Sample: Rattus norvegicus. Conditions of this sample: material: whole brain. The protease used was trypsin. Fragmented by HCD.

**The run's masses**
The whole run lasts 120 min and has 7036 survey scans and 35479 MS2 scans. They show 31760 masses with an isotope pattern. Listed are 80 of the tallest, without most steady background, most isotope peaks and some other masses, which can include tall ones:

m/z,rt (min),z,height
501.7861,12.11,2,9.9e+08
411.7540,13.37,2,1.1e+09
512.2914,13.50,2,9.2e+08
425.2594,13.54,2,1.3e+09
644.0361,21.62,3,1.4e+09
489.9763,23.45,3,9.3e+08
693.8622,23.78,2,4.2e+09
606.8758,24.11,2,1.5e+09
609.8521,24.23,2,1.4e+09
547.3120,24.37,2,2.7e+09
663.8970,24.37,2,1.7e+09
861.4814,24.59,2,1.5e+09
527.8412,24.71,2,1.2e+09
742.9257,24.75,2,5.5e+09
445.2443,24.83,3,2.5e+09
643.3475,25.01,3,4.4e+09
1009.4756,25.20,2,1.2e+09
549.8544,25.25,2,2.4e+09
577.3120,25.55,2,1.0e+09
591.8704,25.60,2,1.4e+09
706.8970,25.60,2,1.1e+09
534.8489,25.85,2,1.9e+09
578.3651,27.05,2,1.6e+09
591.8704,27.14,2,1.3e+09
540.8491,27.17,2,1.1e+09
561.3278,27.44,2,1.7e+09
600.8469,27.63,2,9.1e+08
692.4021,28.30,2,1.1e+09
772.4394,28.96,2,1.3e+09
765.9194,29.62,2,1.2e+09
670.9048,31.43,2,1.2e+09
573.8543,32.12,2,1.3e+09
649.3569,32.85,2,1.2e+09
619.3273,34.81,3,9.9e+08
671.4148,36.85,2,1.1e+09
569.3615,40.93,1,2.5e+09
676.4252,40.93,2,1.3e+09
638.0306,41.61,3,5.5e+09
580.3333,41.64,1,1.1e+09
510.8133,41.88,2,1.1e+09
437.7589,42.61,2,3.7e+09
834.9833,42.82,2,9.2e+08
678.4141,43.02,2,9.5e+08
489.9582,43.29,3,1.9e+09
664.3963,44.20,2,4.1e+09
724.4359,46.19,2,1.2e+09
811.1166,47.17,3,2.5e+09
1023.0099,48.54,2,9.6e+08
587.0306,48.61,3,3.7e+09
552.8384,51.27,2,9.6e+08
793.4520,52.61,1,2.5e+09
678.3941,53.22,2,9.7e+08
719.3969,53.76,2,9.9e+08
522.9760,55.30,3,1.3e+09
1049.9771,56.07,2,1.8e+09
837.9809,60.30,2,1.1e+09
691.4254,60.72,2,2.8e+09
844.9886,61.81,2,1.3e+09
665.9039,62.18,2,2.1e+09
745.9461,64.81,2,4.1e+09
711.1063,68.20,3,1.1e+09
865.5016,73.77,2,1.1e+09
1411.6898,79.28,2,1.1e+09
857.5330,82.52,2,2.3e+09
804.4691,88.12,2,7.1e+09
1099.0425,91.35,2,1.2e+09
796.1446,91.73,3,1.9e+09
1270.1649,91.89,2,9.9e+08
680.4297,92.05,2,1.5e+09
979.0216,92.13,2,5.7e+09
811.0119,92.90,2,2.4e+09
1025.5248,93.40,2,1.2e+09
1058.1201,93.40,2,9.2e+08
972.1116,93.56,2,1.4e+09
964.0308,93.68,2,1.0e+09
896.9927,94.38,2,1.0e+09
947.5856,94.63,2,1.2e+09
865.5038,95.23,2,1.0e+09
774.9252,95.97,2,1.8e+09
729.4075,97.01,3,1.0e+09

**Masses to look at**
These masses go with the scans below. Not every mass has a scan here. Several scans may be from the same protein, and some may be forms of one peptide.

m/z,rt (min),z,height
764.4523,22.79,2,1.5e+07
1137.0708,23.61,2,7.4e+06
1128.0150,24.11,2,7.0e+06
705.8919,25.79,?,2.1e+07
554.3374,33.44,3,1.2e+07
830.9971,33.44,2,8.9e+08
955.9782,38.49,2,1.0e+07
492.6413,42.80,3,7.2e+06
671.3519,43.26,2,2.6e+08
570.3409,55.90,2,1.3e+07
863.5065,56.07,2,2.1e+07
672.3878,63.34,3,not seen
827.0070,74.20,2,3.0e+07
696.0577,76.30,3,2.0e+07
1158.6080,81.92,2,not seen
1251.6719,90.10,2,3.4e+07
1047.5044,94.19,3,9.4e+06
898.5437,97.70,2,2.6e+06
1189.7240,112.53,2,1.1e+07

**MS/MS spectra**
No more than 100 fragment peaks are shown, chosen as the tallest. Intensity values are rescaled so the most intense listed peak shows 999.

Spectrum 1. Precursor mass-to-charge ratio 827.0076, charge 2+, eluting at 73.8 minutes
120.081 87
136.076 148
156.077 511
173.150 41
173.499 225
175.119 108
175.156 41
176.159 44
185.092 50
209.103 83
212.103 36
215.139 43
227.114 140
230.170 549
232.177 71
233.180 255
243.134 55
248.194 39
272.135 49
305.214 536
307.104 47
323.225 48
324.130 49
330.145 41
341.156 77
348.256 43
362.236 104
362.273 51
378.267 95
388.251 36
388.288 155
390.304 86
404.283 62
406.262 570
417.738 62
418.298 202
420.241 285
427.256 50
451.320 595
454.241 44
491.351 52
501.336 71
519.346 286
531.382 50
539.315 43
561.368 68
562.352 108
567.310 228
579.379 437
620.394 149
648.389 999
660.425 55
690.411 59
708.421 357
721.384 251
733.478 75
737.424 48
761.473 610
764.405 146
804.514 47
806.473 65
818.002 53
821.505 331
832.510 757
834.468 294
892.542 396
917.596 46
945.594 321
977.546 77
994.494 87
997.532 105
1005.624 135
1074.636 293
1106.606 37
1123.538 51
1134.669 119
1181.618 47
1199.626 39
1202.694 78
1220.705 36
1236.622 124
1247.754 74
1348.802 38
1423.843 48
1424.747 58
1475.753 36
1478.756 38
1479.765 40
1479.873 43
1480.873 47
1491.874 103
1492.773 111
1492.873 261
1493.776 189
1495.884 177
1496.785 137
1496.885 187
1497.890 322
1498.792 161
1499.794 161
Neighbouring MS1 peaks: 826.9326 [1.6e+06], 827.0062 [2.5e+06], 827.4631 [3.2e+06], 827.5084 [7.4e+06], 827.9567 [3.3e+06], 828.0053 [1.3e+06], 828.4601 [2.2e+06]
Rank 1: (+304.21)-TLEIALEQK(+304.21) - very strong, 99%
Protein: ELKS/Rab6-interacting/CAST family member 1 (Erc1, Q811U3)
Peak assignments:
215.139,internal LE-CO
243.134,internal LE
305.214,whole tag
378.267,a1
406.262,b1
427.256,internal LEIA
451.320,y1
491.351,a2
501.336,b2-H2O
519.346,b2
561.368,y2-H2O
562.352,y2-NH3
579.379,y2
620.394,a3
648.389,b3
690.411,y3-H2O
708.421,y3
733.478,a4
761.473,b4
804.514,a5
818.002,prec-H2O++
821.505,y4
832.510,b5
892.542,y5
917.596,a6
945.594,b6
1005.624,y6
1074.636,b7
1134.669,y7
1202.694,b8
1247.754,y8

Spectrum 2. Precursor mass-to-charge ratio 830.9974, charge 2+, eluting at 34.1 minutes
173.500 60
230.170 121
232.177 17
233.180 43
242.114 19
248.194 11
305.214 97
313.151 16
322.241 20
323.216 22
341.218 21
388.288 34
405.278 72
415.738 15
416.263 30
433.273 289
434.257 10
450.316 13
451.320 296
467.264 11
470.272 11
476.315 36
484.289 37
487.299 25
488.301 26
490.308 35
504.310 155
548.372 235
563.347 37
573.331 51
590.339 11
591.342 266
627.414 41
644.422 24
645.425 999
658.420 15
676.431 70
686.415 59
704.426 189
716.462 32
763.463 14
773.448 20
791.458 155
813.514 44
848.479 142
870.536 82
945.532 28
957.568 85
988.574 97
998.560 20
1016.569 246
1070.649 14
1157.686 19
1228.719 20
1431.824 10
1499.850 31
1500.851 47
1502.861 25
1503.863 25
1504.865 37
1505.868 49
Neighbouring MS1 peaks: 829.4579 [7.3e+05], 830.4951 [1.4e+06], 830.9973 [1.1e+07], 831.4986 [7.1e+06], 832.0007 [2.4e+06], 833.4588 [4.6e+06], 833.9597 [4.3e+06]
Rank 1: (+304.21)-QASISGPAPPK(+304.21) - very strong, 99%
Protein: Synapsin-1 (Syn1, P09951)
Peak assignments:
242.114,internal SGP
305.214,whole tag
313.151,internal SGPA
405.278,a1
433.273,b1
451.320,y1
476.315,a2
504.310,b2
548.372,y2
563.347,a3
573.331,b3-H2O
591.342,b3
627.414,y3-H2O
645.425,y3
676.431,a4
686.415,b4-H2O
704.426,b4
716.462,y4
763.463,a5
773.448,b5-H2O
791.458,b5
813.514,y5
848.479,b6
870.536,y6
945.532,b7
957.568,y7
988.574,a8
998.560,b8-H2O
1016.569,b8
1070.649,y8
1157.686,y9
1228.719,y10

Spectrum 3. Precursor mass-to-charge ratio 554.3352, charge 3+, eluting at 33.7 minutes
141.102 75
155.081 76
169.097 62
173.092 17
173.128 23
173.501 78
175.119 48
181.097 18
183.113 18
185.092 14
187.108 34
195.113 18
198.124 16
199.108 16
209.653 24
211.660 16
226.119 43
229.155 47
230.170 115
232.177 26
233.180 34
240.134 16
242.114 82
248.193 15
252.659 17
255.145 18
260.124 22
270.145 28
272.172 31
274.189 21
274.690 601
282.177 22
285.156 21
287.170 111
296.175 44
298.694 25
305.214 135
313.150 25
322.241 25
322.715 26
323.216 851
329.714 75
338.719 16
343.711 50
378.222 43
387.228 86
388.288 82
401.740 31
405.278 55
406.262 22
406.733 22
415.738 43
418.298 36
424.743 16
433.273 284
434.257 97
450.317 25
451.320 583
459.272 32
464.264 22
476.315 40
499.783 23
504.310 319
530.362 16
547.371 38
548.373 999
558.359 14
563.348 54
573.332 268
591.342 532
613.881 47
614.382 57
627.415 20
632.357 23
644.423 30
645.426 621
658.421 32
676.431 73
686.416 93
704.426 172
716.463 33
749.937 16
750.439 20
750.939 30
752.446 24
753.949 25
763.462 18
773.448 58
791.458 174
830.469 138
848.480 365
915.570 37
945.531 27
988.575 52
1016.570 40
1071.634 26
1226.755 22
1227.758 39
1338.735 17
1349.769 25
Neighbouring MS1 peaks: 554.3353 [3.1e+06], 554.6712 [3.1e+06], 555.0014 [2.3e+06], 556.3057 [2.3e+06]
The same neutral mass as scan 2, at another charge and at about the same time. The peaks in common include scan 2's b5, b6, b7, b8, y1, y2, y3 and y4.
Rank 1: (+304.21)-QASISGPAPPK(+304.21) - very strong, 99%
Protein: Synapsin-1 (Syn1, P09951)
Peak assignments:
141.102,internal PA-CO
155.081,internal GP
169.097,internal PA
195.113,internal PP
226.119,internal GPA
242.114,internal SGP
274.690,y2++
305.214,whole tag
313.150,internal SGPA
323.216,y3++
405.278,a1
433.273,b1
451.320,y1
476.315,a2
504.310,b2
530.362,y2-H2O
548.373,y2
563.348,a3
573.332,b3-H2O
591.342,b3
627.415,y3-H2O
645.426,y3
676.431,a4
686.416,b4-H2O
704.426,b4
716.463,y4
763.462,a5
773.448,b5-H2O
791.458,b5
830.469,b6-H2O
848.480,b6
945.531,b7
988.575,a8
1016.570,b8

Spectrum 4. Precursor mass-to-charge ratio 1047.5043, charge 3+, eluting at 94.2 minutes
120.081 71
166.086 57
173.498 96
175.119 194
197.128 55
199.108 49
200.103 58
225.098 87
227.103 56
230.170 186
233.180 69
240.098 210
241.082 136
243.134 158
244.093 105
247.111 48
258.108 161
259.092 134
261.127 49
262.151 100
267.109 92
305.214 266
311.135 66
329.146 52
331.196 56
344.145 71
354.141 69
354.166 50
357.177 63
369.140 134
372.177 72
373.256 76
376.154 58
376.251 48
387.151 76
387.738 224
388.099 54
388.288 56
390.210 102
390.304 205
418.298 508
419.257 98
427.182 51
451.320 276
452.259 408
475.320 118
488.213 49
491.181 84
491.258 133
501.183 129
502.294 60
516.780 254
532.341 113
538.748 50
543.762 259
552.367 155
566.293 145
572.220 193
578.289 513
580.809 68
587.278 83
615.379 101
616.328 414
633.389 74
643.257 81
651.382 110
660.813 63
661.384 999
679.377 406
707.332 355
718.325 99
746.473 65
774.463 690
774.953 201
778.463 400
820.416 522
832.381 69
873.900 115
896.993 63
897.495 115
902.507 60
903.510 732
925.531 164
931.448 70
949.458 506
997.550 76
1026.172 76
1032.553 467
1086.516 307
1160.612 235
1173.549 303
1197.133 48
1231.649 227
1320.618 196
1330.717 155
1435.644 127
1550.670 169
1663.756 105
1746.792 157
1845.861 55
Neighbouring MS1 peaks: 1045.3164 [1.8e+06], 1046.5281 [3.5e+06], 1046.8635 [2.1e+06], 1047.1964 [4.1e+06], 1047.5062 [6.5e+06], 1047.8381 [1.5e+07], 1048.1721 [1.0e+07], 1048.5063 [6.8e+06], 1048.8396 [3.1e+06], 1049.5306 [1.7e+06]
Rank 1: (+304.21)-IGGELEEQAVM(+15.99)LDDFSHELESTQSR - very strong, 99%
Protein: Syntaxin-6 (Stx6, Q63635)
Peak assignments:
120.081,immonium F
175.119,y1
200.103,internal QA
225.098,internal SH
240.098,internal EQ-H2O
241.082,internal EE-H2O
243.134,internal EL
244.093,internal GGE
247.111,internal VM(+15.99)
258.108,internal EQ
259.092,internal EE
261.127,internal M(+15.99)L
262.151,y2
267.109,internal HE
305.214,whole tag
311.135,internal EQA-H2O
329.146,internal EQA
344.145,internal LDD
354.141,internal SHE
354.166,y6++
357.177,internal GGEL
369.140,internal EEQ-H2O
372.177,internal ELE
376.154,internal M(+15.99)LD
387.151,internal EEQ
390.210,y3
390.304,a1
418.298,b1
475.320,b2
491.181,internal M(+15.99)LDD
491.258,y4
532.341,b3
543.762,y9++
578.289,y5
587.278,y10++
633.389,a4
660.813,y11++
661.384,b4
707.332,y6
718.325,y12++
746.473,a5
774.463,b5
820.416,y7
832.381,y14++
903.510,b6
931.448,y8-H2O
949.458,y8
1026.172,prec-CH4SO+++
1032.553,b7
1086.516,y9
1160.612,b8
1173.549,y10
1231.649,b9
1320.618,y11
1330.717,b10
1435.644,y12
1550.670,y13
1663.756,y14
1746.792,y15-CH4SO
1845.861,y16-CH4SO

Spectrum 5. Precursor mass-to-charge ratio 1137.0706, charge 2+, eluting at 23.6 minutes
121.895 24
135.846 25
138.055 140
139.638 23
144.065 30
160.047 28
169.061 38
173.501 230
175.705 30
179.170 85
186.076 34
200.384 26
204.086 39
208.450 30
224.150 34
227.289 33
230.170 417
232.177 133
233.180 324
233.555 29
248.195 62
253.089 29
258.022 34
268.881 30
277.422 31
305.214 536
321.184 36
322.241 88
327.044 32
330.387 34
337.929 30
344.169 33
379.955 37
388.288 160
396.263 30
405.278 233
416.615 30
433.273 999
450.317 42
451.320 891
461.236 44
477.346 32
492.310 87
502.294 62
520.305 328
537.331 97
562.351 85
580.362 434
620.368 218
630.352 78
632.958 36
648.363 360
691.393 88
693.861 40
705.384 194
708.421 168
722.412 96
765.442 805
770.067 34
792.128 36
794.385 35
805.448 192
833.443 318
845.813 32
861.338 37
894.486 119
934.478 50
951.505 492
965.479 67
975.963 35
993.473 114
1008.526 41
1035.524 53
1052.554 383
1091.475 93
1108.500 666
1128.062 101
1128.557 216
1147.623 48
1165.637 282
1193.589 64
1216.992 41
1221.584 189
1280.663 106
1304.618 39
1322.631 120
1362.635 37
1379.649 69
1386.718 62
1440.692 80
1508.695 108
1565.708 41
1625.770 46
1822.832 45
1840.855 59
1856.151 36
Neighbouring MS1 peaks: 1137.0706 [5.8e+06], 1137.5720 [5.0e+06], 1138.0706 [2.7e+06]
Rank 1: (+304.21)-QSQGQC(+57.02)DLTGEGQEK(+304.21) - very strong, 99%
Protein: Elongation factor-like GTPase 1 (Efl1, A6JCK4)
Peak assignments:
305.214,whole tag
405.278,a1
433.273,b1
451.320,y1
492.310,a2
502.294,b2-H2O
520.305,b2
562.351,y2-H2O
580.362,y2
620.368,a3
630.352,b3-H2O
648.363,b3
691.393,y3-NH3
705.384,b4
708.421,y3
765.442,y4
805.448,a5
833.443,b5
894.486,y5
934.478,y6-NH3
951.505,y6
965.479,a6
993.473,b6
1035.524,y7-NH3
1052.554,y7
1091.475,b7-NH3
1108.500,b7
1128.062,prec-H2O++
1128.557,prec-NH3++
1147.623,y8-H2O
1165.637,y8
1193.589,a8
1221.584,b8
1280.663,y9
1304.618,b9-H2O
1322.631,b9
1362.635,b10-NH3
1379.649,b10
1440.692,y10
1508.695,b11
1565.708,b12
1625.770,y12
1822.832,b14
1840.855,y14

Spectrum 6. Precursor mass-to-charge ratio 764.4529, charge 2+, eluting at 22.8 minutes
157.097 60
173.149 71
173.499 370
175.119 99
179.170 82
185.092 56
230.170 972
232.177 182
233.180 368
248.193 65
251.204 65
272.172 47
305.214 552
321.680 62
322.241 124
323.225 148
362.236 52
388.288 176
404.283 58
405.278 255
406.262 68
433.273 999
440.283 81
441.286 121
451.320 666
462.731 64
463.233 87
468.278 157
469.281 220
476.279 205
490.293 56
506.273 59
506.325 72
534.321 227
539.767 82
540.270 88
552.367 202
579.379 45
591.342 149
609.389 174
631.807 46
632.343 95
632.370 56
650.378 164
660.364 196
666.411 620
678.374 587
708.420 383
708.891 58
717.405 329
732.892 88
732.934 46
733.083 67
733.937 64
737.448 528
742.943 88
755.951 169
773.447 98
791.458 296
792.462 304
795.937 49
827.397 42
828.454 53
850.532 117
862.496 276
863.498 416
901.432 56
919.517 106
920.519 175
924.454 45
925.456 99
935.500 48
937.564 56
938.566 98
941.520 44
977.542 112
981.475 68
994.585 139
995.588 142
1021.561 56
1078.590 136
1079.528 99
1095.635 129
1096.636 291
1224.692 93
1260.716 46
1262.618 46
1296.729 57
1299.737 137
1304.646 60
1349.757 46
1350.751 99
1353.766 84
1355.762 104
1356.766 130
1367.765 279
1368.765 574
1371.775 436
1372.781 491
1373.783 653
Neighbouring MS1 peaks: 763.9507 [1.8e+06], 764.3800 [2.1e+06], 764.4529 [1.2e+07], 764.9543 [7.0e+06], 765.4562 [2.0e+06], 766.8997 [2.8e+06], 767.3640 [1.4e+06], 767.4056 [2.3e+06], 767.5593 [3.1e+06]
Rank 1: (+304.21)-QTGSIAGGTK(+304.21) - very strong, 99%
Protein: TBC1 domain family member 9B (Tbc1d9b, F1LRL4)
Peak assignments:
305.214,whole tag
405.278,a1
433.273,b1
451.320,y1
469.281,y7++
506.325,a2
534.321,b2
552.367,y2
591.342,b3
609.389,y3
650.378,a4
660.364,b4-H2O
666.411,y4
678.374,b4
737.448,y5
773.447,b5-H2O
791.458,b5
792.462,b5 isotope
850.532,y6
862.496,b6
919.517,b7
937.564,y7
994.585,y8
995.588,y8 isotope
1095.635,y9

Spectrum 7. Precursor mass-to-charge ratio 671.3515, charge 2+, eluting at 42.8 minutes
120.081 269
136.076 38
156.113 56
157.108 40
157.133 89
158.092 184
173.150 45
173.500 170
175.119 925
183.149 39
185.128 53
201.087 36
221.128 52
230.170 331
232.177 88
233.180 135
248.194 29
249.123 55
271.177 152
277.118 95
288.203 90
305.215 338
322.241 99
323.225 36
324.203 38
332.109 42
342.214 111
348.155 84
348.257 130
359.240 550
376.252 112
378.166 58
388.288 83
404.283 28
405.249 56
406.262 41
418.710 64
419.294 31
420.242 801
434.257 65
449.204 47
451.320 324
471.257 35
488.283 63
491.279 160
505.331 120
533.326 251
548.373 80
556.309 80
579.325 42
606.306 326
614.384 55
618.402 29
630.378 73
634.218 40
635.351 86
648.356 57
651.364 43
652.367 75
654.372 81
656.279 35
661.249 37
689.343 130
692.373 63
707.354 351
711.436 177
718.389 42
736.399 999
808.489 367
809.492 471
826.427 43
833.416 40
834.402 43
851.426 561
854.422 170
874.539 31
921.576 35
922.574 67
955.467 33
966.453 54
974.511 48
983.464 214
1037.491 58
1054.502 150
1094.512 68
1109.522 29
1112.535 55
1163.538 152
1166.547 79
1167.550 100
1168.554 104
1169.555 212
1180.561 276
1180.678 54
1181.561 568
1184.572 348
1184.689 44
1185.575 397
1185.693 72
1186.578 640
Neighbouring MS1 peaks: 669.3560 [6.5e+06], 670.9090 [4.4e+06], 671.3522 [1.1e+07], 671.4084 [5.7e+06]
Rank 1: (+304.21)-ADDTFEALR - very strong, 99%
Protein: Elongin-B (Elob, P62870)
Peak assignments:
120.081,immonium F
157.108,y1-H2O
158.092,y1-NH3
175.119,y1
271.177,y2-NH3
288.203,y2
305.215,whole tag
332.109,internal DDT
342.214,y3-NH3
348.155,internal FEA
348.257,a1
359.240,y3
376.252,b1
378.166,internal TFE
449.204,internal TFEA
471.257,y4-NH3
488.283,y4
491.279,b2
606.306,b3
635.351,y5
689.343,b4-H2O
707.354,b4
718.389,y6-H2O
736.399,y6
826.427,a5
833.416,y7-H2O
834.402,y7-NH3
851.426,y7
854.422,b5
955.467,a6
966.453,y8
983.464,b6
1054.502,b7

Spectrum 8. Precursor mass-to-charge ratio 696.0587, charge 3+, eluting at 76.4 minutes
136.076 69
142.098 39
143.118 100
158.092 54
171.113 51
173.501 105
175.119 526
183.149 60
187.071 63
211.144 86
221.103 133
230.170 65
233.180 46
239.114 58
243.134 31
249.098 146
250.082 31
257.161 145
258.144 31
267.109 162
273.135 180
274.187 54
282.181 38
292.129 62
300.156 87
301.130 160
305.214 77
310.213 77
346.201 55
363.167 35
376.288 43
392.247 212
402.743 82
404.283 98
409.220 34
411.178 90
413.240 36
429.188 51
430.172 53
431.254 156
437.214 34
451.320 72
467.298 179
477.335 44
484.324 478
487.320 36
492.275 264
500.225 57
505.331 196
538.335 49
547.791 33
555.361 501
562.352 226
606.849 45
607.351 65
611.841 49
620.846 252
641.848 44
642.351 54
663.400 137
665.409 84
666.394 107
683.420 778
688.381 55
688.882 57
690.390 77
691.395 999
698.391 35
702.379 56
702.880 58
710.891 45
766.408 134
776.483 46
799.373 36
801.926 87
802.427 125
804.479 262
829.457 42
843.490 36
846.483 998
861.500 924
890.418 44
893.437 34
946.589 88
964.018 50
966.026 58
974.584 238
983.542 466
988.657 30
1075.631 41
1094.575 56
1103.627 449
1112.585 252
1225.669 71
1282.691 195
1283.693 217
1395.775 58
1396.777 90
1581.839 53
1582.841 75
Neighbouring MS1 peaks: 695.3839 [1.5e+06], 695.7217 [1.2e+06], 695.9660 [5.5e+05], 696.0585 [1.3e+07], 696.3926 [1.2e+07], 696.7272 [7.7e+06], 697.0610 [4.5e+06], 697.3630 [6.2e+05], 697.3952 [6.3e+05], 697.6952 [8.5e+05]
Rank 1: (+304.21)-SLGELGLEHYQAPLVR - very strong, 99%
Protein: Opioid growth factor receptor (Ogfr, Q9QXY4)
Peak assignments:
136.076,immonium Y
143.118,internal LG-CO
158.092,y1-NH3
171.113,internal LG
175.119,y1
183.149,internal PL-CO
187.071,internal GE
211.144,internal PL
239.114,internal EH-CO
243.134,internal EL
249.098,internal EH-H2O
257.161,y2-NH3
267.109,internal EH
273.135,internal HY-CO
274.187,y2
282.181,internal APL
292.129,internal YQ
300.156,internal LGE
301.130,internal HY
305.214,whole tag
310.213,internal PLV
363.167,internal YQA
392.247,b1
413.240,internal LGEL
429.188,internal HYQ
430.172,internal EHY
437.214,internal GLEH
467.298,y4-NH3
477.335,a2
484.324,y4
487.320,b2-H2O
492.275,y8++
500.225,internal HYQA
505.331,b2
538.335,y5-NH3
547.791,y9-H2O++
555.361,y5
562.352,b3
611.841,b9-H2O++
620.846,b9++
641.848,y11++
642.351,y11++ isotope
663.400,a4
666.394,y6-NH3
683.420,y6
690.390,prec-NH3+++
691.395,b4
698.391,y12++
702.379,b10++
702.880,b10++ isotope
766.408,b11++
776.483,a5
801.926,b12++
802.427,b12++ isotope
804.479,b5
829.457,y7-NH3
843.490,b6-H2O
846.483,y7
861.500,b6
946.589,a7
974.584,b7
983.542,y8
1075.631,a8
1094.575,y9-H2O
1103.627,b8
1112.585,y9
1225.669,y10
1282.691,y11
1283.693,y11 isotope
1395.775,y12
1396.777,y12 isotope
1581.839,y14
1582.841,y14 isotope

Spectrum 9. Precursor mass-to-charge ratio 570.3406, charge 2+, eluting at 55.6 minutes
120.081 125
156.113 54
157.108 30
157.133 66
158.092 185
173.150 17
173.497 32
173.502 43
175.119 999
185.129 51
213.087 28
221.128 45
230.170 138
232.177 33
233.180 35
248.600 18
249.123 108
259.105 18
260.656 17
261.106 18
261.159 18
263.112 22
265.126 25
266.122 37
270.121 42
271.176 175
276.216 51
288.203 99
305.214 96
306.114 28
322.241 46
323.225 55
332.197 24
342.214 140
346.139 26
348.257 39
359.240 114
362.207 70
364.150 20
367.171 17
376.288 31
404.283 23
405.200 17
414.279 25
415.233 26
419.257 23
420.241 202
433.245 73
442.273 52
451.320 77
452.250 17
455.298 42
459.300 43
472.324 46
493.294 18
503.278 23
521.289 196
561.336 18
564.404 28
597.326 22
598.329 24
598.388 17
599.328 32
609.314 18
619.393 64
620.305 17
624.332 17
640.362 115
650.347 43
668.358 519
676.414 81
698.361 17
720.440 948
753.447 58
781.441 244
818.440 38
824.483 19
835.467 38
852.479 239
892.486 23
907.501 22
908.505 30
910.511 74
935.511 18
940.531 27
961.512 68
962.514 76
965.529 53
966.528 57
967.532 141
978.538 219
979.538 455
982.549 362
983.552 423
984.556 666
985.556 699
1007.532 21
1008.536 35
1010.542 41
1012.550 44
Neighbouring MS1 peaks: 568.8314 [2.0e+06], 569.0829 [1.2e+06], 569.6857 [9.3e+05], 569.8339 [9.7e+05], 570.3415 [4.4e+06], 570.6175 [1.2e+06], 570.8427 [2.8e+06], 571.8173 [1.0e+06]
Rank 1: (+304.21)-DTFIALR - very strong, 99%
Protein: Glycogen debranching enzyme (Agl, A6HVA9)
Peak assignments:
120.081,immonium F
157.108,y1-H2O
157.133,internal IA-CO
158.092,y1-NH3
175.119,y1
185.129,internal IA
221.128,internal TF-CO
249.123,internal TF
261.159,internal FI
271.176,y2-NH3
288.203,y2
305.214,whole tag
332.197,internal FIA
342.214,y3-NH3
359.240,y3
362.207,internal TFI
420.241,b1
433.245,internal TFIA
455.298,y4-NH3
472.324,y4
493.294,a2
503.278,b2-H2O
521.289,b2
561.336,prec-H2O++
619.393,y5
640.362,a3
650.347,b3-H2O
668.358,b3
720.440,y6
753.447,a4
781.441,b4
824.483,a5
852.479,b5

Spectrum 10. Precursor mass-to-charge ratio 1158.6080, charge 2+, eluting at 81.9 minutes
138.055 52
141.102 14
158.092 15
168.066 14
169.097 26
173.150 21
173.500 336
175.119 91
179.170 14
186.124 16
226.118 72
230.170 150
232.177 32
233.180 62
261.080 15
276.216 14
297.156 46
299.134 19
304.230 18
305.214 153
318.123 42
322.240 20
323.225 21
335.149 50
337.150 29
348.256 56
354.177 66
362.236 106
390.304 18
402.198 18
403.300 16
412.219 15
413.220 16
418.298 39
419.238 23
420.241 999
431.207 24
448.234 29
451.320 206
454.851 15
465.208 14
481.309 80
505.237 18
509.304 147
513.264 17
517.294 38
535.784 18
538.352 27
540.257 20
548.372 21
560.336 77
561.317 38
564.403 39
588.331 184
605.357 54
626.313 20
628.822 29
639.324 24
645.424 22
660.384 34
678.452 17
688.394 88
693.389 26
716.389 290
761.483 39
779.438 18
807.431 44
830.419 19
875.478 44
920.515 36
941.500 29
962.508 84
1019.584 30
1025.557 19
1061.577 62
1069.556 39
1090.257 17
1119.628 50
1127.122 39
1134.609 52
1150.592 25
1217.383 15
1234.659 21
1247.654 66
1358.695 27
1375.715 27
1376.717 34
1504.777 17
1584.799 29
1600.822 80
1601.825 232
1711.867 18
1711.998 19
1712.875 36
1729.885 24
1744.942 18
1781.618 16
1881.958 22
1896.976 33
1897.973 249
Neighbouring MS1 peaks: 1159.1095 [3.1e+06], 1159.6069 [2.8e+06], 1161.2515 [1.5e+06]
Rank 1: (+304.21)-DPAQPQQWVSSQVLLC(+57.02)R - very strong, 99%
Protein: Transmembrane protein 201 (Tmem201, D3ZBW3)
Peak assignments:
141.102,internal PA-CO
158.092,y1-NH3
169.097,internal PA
175.119,y1
226.118,internal QP
297.156,internal PAQ
305.214,whole tag
318.123,y2-NH3
335.149,y2
354.177,internal QPQ
402.198,internal VSSQ
420.241,b1
431.207,y3-NH3
448.234,y3
517.294,b2
540.257,internal PQQW
560.336,a3
561.317,y4
588.331,b3
639.324,internal PQQWV
660.384,y5
688.394,a4
716.389,b4
875.478,y7
941.500,b6
962.508,y8
1061.577,y9
1069.556,b7
1247.654,y10
1358.695,y11-NH3
1375.715,y11
1376.717,y11 isotope
1600.822,y13
1711.867,y14-NH3
1712.875,y14-NH3 isotope
1896.976,y16

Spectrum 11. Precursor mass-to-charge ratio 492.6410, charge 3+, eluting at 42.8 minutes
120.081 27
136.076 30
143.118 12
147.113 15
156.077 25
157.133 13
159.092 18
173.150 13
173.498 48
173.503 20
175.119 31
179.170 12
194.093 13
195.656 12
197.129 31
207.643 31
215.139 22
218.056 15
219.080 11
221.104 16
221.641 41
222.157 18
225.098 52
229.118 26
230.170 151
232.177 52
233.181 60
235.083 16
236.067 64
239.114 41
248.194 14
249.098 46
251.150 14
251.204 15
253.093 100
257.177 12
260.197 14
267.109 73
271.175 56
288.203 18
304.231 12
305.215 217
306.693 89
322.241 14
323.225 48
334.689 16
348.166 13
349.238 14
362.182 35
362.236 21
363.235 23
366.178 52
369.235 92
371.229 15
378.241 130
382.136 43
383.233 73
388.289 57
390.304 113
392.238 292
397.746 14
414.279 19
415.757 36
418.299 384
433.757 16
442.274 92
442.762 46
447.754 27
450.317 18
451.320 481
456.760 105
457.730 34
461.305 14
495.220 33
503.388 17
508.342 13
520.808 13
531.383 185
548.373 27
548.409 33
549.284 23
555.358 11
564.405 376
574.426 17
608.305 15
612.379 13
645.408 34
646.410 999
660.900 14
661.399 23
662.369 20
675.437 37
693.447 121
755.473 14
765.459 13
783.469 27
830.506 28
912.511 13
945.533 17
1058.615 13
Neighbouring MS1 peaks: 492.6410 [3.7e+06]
Rank 1: (+304.21)-LHDLELK(+304.21) - moderate, 70% / (+304.21)-LHDIEIK(+304.21) - very weak, 15%
Protein: Sad1 and UNC84 domain containing 1 (Sun1, A0A8I6A5F2)
Peak assignments, taking the likeliest candidate:
305.215,whole tag
366.178,internal HDL
383.233,b4-H2O++
390.304,a1
392.238,b4++
418.299,b1
447.754,b5-H2O++
451.320,y1
456.760,b5++
495.220,internal HDLE
520.808,y6-H2O++
555.358,b2
564.405,y2
675.437,y3-H2O
693.447,y3
755.473,a4
765.459,b4-H2O
783.469,b4
912.511,b5
1058.615,y6

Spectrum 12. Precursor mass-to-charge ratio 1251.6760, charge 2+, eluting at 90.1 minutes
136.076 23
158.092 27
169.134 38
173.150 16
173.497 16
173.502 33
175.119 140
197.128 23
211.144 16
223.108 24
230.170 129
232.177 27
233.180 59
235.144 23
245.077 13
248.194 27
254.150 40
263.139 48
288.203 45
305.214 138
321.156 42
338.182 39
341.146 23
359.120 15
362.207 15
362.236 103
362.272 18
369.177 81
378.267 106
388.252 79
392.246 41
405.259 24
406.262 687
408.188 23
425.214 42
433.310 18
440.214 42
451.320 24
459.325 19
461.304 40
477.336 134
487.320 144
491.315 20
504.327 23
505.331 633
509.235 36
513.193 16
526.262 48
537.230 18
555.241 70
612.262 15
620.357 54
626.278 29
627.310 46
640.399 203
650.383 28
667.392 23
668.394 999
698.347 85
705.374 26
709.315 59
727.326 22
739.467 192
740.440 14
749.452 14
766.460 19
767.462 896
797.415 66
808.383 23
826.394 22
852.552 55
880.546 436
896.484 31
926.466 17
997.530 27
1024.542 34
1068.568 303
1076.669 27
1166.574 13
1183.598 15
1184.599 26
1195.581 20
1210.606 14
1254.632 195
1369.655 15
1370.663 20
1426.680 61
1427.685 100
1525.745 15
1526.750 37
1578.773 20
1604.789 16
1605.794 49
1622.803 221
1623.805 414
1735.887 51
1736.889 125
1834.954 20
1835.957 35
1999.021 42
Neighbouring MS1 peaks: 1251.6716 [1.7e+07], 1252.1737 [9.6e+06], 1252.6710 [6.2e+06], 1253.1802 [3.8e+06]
Rank 1: (+304.21)-TVYVLPVGDADATVVATTSYR - very strong, 99%
Protein: MAP6 domain containing 1 (Map6d1, A0ABK0L8G5)
Peak assignments:
136.076,immonium Y
158.092,y1-NH3
169.134,internal PV-CO
175.119,y1
197.128,internal PV
211.144,internal LP
235.144,internal VY-CO
254.150,internal PVG
263.139,internal VY
305.214,whole tag
321.156,y2-NH3
338.182,y2
359.120,internal GDAD
362.207,internal VYV
369.177,internal PVGD
378.267,a1
406.262,b1
408.188,y3-NH3
425.214,y3
440.214,internal PVGDA
477.336,a2
487.320,b2-H2O
505.331,b2
509.235,y4-NH3
526.262,y4
555.241,internal PVGDAD
627.310,y5
640.399,a3
650.383,b3-H2O
668.394,b3
698.347,y6
739.467,a4
749.452,b4-H2O
767.462,b4
797.415,y7
852.552,a5
880.546,b5
896.484,y8
997.530,y9
1068.568,y10
1076.669,b7
1166.574,y11-NH3
1183.598,y11
1254.632,y12
1369.655,y13
1370.663,y13 isotope
1426.680,y14
1427.685,y14 isotope
1525.745,y15
1604.789,y16-H2O
1622.803,y16
1623.805,y16 isotope
1735.887,y17
1834.954,y18
1835.957,y18 isotope

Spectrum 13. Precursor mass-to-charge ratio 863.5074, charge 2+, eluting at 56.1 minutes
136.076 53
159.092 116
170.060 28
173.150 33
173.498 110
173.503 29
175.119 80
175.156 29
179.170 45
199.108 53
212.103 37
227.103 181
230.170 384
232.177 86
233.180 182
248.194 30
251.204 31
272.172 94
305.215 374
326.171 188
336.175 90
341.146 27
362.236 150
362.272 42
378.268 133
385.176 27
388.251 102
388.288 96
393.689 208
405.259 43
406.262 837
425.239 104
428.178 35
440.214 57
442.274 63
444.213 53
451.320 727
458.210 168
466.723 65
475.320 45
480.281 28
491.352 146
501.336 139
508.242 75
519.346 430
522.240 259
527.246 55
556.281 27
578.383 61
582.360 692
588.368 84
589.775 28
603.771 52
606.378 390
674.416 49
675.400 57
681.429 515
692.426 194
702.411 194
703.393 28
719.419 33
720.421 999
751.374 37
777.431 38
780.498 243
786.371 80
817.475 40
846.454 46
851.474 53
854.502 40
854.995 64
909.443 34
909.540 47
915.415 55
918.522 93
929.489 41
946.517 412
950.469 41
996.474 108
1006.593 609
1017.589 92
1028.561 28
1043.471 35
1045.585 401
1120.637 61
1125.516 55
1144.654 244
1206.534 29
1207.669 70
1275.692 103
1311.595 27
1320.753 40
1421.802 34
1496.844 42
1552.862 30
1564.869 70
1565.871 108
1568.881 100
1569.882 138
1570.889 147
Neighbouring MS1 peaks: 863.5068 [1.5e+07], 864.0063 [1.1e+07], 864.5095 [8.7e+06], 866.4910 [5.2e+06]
Rank 1: (+304.21)-TISNPEVVMK(+304.21) - very strong, 99%
Protein: Afadin (Afdn, O35889)
Peak assignments:
199.108,internal PE-CO
212.103,internal NP
227.103,internal PE
305.215,whole tag
326.171,internal PEV
341.146,internal NPE
378.268,a1
406.262,b1
425.239,internal PEVV
428.178,internal SNPE
440.214,internal NPEV
451.320,y1
491.352,a2
501.336,b2-H2O
519.346,b2
556.281,internal PEVVM
578.383,a3
582.360,y2
588.368,b3-H2O
606.378,b3
681.429,y3
692.426,a4
702.411,b4-H2O
703.393,b4-NH3
720.421,b4
780.498,y4
817.475,b5
854.502,prec-H2O++
854.995,prec-NH3++
909.540,y5
918.522,a6
929.489,b6-NH3
946.517,b6
1006.593,y6
1017.589,a7
1028.561,b7-NH3
1045.585,b7
1120.637,y7
1144.654,b8
1207.669,y8
1275.692,b9
1320.753,y9

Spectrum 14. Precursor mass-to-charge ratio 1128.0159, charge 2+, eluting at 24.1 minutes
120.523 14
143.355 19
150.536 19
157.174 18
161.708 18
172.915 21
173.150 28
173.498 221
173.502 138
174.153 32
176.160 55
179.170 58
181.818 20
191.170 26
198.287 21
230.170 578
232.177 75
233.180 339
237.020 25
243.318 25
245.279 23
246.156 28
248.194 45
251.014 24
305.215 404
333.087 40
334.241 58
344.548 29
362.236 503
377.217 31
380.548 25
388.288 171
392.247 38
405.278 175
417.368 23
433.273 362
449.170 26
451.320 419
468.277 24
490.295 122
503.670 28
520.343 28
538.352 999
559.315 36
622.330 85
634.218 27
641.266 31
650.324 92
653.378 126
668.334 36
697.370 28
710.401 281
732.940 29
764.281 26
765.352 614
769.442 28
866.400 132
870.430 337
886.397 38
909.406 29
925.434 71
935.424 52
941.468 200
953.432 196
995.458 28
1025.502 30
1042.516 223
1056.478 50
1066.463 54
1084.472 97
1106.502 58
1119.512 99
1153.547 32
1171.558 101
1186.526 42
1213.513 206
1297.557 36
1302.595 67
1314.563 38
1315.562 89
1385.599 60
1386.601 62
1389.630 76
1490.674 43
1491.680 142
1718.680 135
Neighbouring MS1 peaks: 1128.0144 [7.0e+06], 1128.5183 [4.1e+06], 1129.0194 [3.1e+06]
Rank 1: (+304.21)-GAGC(+57.02)DTSMETAC(+57.02)GDSK(+304.21) - very strong, 99%
Protein: Teneurin transmembrane protein 4 (Tenm4, A0ABK0LJN5)
Peak assignments:
305.215,whole tag
333.087,internal GC(+57.02)D
334.241,a1
362.236,b1
405.278,a2
433.273,b2
449.170,internal TSME
451.320,y1
490.295,b3
520.343,y2-H2O
538.352,y2
622.330,a4
650.324,b4
653.378,y3
710.401,y4
765.352,b5
866.400,b6
870.430,y5
925.434,a7
935.424,b7-H2O
941.468,y6
953.432,b7
1042.516,y7
1056.478,a8
1066.463,b8-H2O
1084.472,b8
1119.512,prec-NH3++
1153.547,y8-H2O
1171.558,y8
1213.513,b9
1302.595,y9
1314.563,b10
1385.599,b11
1386.601,b11 isotope
1389.630,y10
1490.674,y11

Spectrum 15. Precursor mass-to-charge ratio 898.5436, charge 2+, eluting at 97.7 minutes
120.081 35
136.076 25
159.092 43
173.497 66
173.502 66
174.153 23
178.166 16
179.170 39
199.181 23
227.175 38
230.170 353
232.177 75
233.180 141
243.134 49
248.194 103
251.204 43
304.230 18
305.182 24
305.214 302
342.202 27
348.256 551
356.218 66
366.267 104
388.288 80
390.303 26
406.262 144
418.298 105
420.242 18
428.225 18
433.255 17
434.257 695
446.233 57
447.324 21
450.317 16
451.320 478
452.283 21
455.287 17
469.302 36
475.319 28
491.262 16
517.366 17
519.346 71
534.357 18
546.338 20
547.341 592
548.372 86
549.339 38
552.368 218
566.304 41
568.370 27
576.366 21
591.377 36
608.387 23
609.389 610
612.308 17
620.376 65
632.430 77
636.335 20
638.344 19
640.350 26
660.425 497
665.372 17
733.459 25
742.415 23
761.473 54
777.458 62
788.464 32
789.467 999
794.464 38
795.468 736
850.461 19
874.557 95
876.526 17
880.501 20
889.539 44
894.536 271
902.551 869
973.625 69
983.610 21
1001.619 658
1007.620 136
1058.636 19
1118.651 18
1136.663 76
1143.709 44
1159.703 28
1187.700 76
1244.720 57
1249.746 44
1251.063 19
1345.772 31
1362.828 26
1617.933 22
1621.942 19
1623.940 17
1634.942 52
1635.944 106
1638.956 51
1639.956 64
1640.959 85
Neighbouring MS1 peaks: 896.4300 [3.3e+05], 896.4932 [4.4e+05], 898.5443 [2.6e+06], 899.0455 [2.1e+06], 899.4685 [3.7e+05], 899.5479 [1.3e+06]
Rank 1: (+304.21)-ELLELVWGTK(+304.21) - very strong, 99%
Protein: Ubiquitin carboxyl-terminal hydrolase MINDY (Mindy3, A6JM32)
Peak assignments:
159.092,immonium W
199.181,internal LL-CO
227.175,internal LL
243.134,internal LE
305.214,whole tag
342.202,internal ELV
356.218,internal LLE
406.262,a1
434.257,b1
451.320,y1
455.287,internal LELV
469.302,internal LLEL
519.346,a2
534.357,y2-H2O
547.341,b2
552.368,y2
591.377,y3-H2O
609.389,y3
632.430,a3
660.425,b3
761.473,a4
777.458,y4-H2O
789.467,b4
795.468,y4
874.557,a5
876.526,y5-H2O
889.539,prec-H2O++
894.536,y5
902.551,b5
973.625,a6
983.610,b6-H2O
1001.619,b6
1007.620,y6
1118.651,y7-H2O
1136.663,y7
1159.703,a7
1187.700,b7
1244.720,b8
1249.746,y8
1345.772,b9
1362.828,y9

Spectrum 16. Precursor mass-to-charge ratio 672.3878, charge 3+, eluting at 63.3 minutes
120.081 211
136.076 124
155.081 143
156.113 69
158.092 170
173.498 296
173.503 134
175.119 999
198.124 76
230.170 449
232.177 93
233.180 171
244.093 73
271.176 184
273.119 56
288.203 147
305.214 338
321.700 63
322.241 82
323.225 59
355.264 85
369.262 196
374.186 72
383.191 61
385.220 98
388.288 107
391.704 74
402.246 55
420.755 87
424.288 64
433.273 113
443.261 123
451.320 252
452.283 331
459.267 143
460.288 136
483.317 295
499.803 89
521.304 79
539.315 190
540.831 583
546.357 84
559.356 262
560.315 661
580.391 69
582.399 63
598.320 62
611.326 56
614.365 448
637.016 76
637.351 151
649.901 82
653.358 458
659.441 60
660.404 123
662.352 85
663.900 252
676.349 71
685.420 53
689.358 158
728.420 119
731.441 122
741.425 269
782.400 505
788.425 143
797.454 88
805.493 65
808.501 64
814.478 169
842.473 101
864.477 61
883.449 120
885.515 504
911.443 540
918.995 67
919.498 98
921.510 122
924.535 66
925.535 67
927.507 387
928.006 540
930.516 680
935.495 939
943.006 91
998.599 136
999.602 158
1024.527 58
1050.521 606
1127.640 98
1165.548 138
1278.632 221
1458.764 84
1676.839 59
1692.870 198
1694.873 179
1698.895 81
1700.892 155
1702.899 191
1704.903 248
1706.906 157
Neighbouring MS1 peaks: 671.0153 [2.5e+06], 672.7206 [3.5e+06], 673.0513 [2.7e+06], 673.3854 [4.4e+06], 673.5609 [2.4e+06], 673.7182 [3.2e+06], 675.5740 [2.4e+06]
Rank 1: (+304.21)-K(+304.21)LDDFVETGNIR - very strong, 99%
Protein: Lysosome membrane protein 2 (Scarb2, P27615)
Peak assignments:
120.081,immonium F
158.092,y1-NH3
175.119,y1
271.176,y2-NH3
273.119,internal TGN
288.203,y2
305.214,whole tag
369.262,b1++
385.220,y3-NH3
402.246,y3
459.267,y4
483.317,b3++
540.831,b4++
560.315,y5
614.365,b5++
663.900,b6++
689.358,y6
728.420,b7++
788.425,y7
864.477,b10++
935.495,y8
1050.521,y9
1165.548,y10
1278.632,y11

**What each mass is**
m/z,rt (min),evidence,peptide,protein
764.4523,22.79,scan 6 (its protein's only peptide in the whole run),(+304.21)-QTGSIAGGTK(+304.21),Tbc1d9b (rests on one peptide)
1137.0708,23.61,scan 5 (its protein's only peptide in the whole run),(+304.21)-QSQGQC(+57.02)DLTGEGQEK(+304.21),Efl1 (rests on one peptide)
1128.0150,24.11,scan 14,(+304.21)-GAGC(+57.02)DTSMETAC(+57.02)GDSK(+304.21),Tenm4
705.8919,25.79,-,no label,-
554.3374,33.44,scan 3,(+304.21)-QASISGPAPPK(+304.21),Syn1
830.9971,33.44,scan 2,(+304.21)-QASISGPAPPK(+304.21),Syn1
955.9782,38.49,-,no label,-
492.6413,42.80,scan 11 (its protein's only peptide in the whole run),(+304.21)-LHDLELK(+304.21) (I or L uncertain),Sun1 (rests on one peptide)
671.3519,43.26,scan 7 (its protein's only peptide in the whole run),(+304.21)-ADDTFEALR,Elob (rests on one peptide)
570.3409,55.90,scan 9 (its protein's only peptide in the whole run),(+304.21)-DTFIALR,Agl (rests on one peptide)
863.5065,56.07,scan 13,(+304.21)-TISNPEVVMK(+304.21),Afdn
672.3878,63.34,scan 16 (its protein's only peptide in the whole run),(+304.21)-K(+304.21)LDDFVETGNIR,Scarb2 (rests on one peptide)
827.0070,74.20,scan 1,(+304.21)-TLEIALEQK(+304.21),Erc1
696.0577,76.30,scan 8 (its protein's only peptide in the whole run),(+304.21)-SLGELGLEHYQAPLVR,Ogfr (rests on one peptide)
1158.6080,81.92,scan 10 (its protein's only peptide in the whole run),(+304.21)-DPAQPQQWVSSQVLLC(+57.02)R,Tmem201 (rests on one peptide)
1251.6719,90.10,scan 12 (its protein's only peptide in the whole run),(+304.21)-TVYVLPVGDADATVVATTSYR,Map6d1 (rests on one peptide)
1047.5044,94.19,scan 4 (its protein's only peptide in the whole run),(+304.21)-IGGELEEQAVM(+15.99)LDDFSHELESTQSR,Stx6 (rests on one peptide)
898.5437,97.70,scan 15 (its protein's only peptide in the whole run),(+304.21)-ELLELVWGTK(+304.21),Mindy3 (rests on one peptide)
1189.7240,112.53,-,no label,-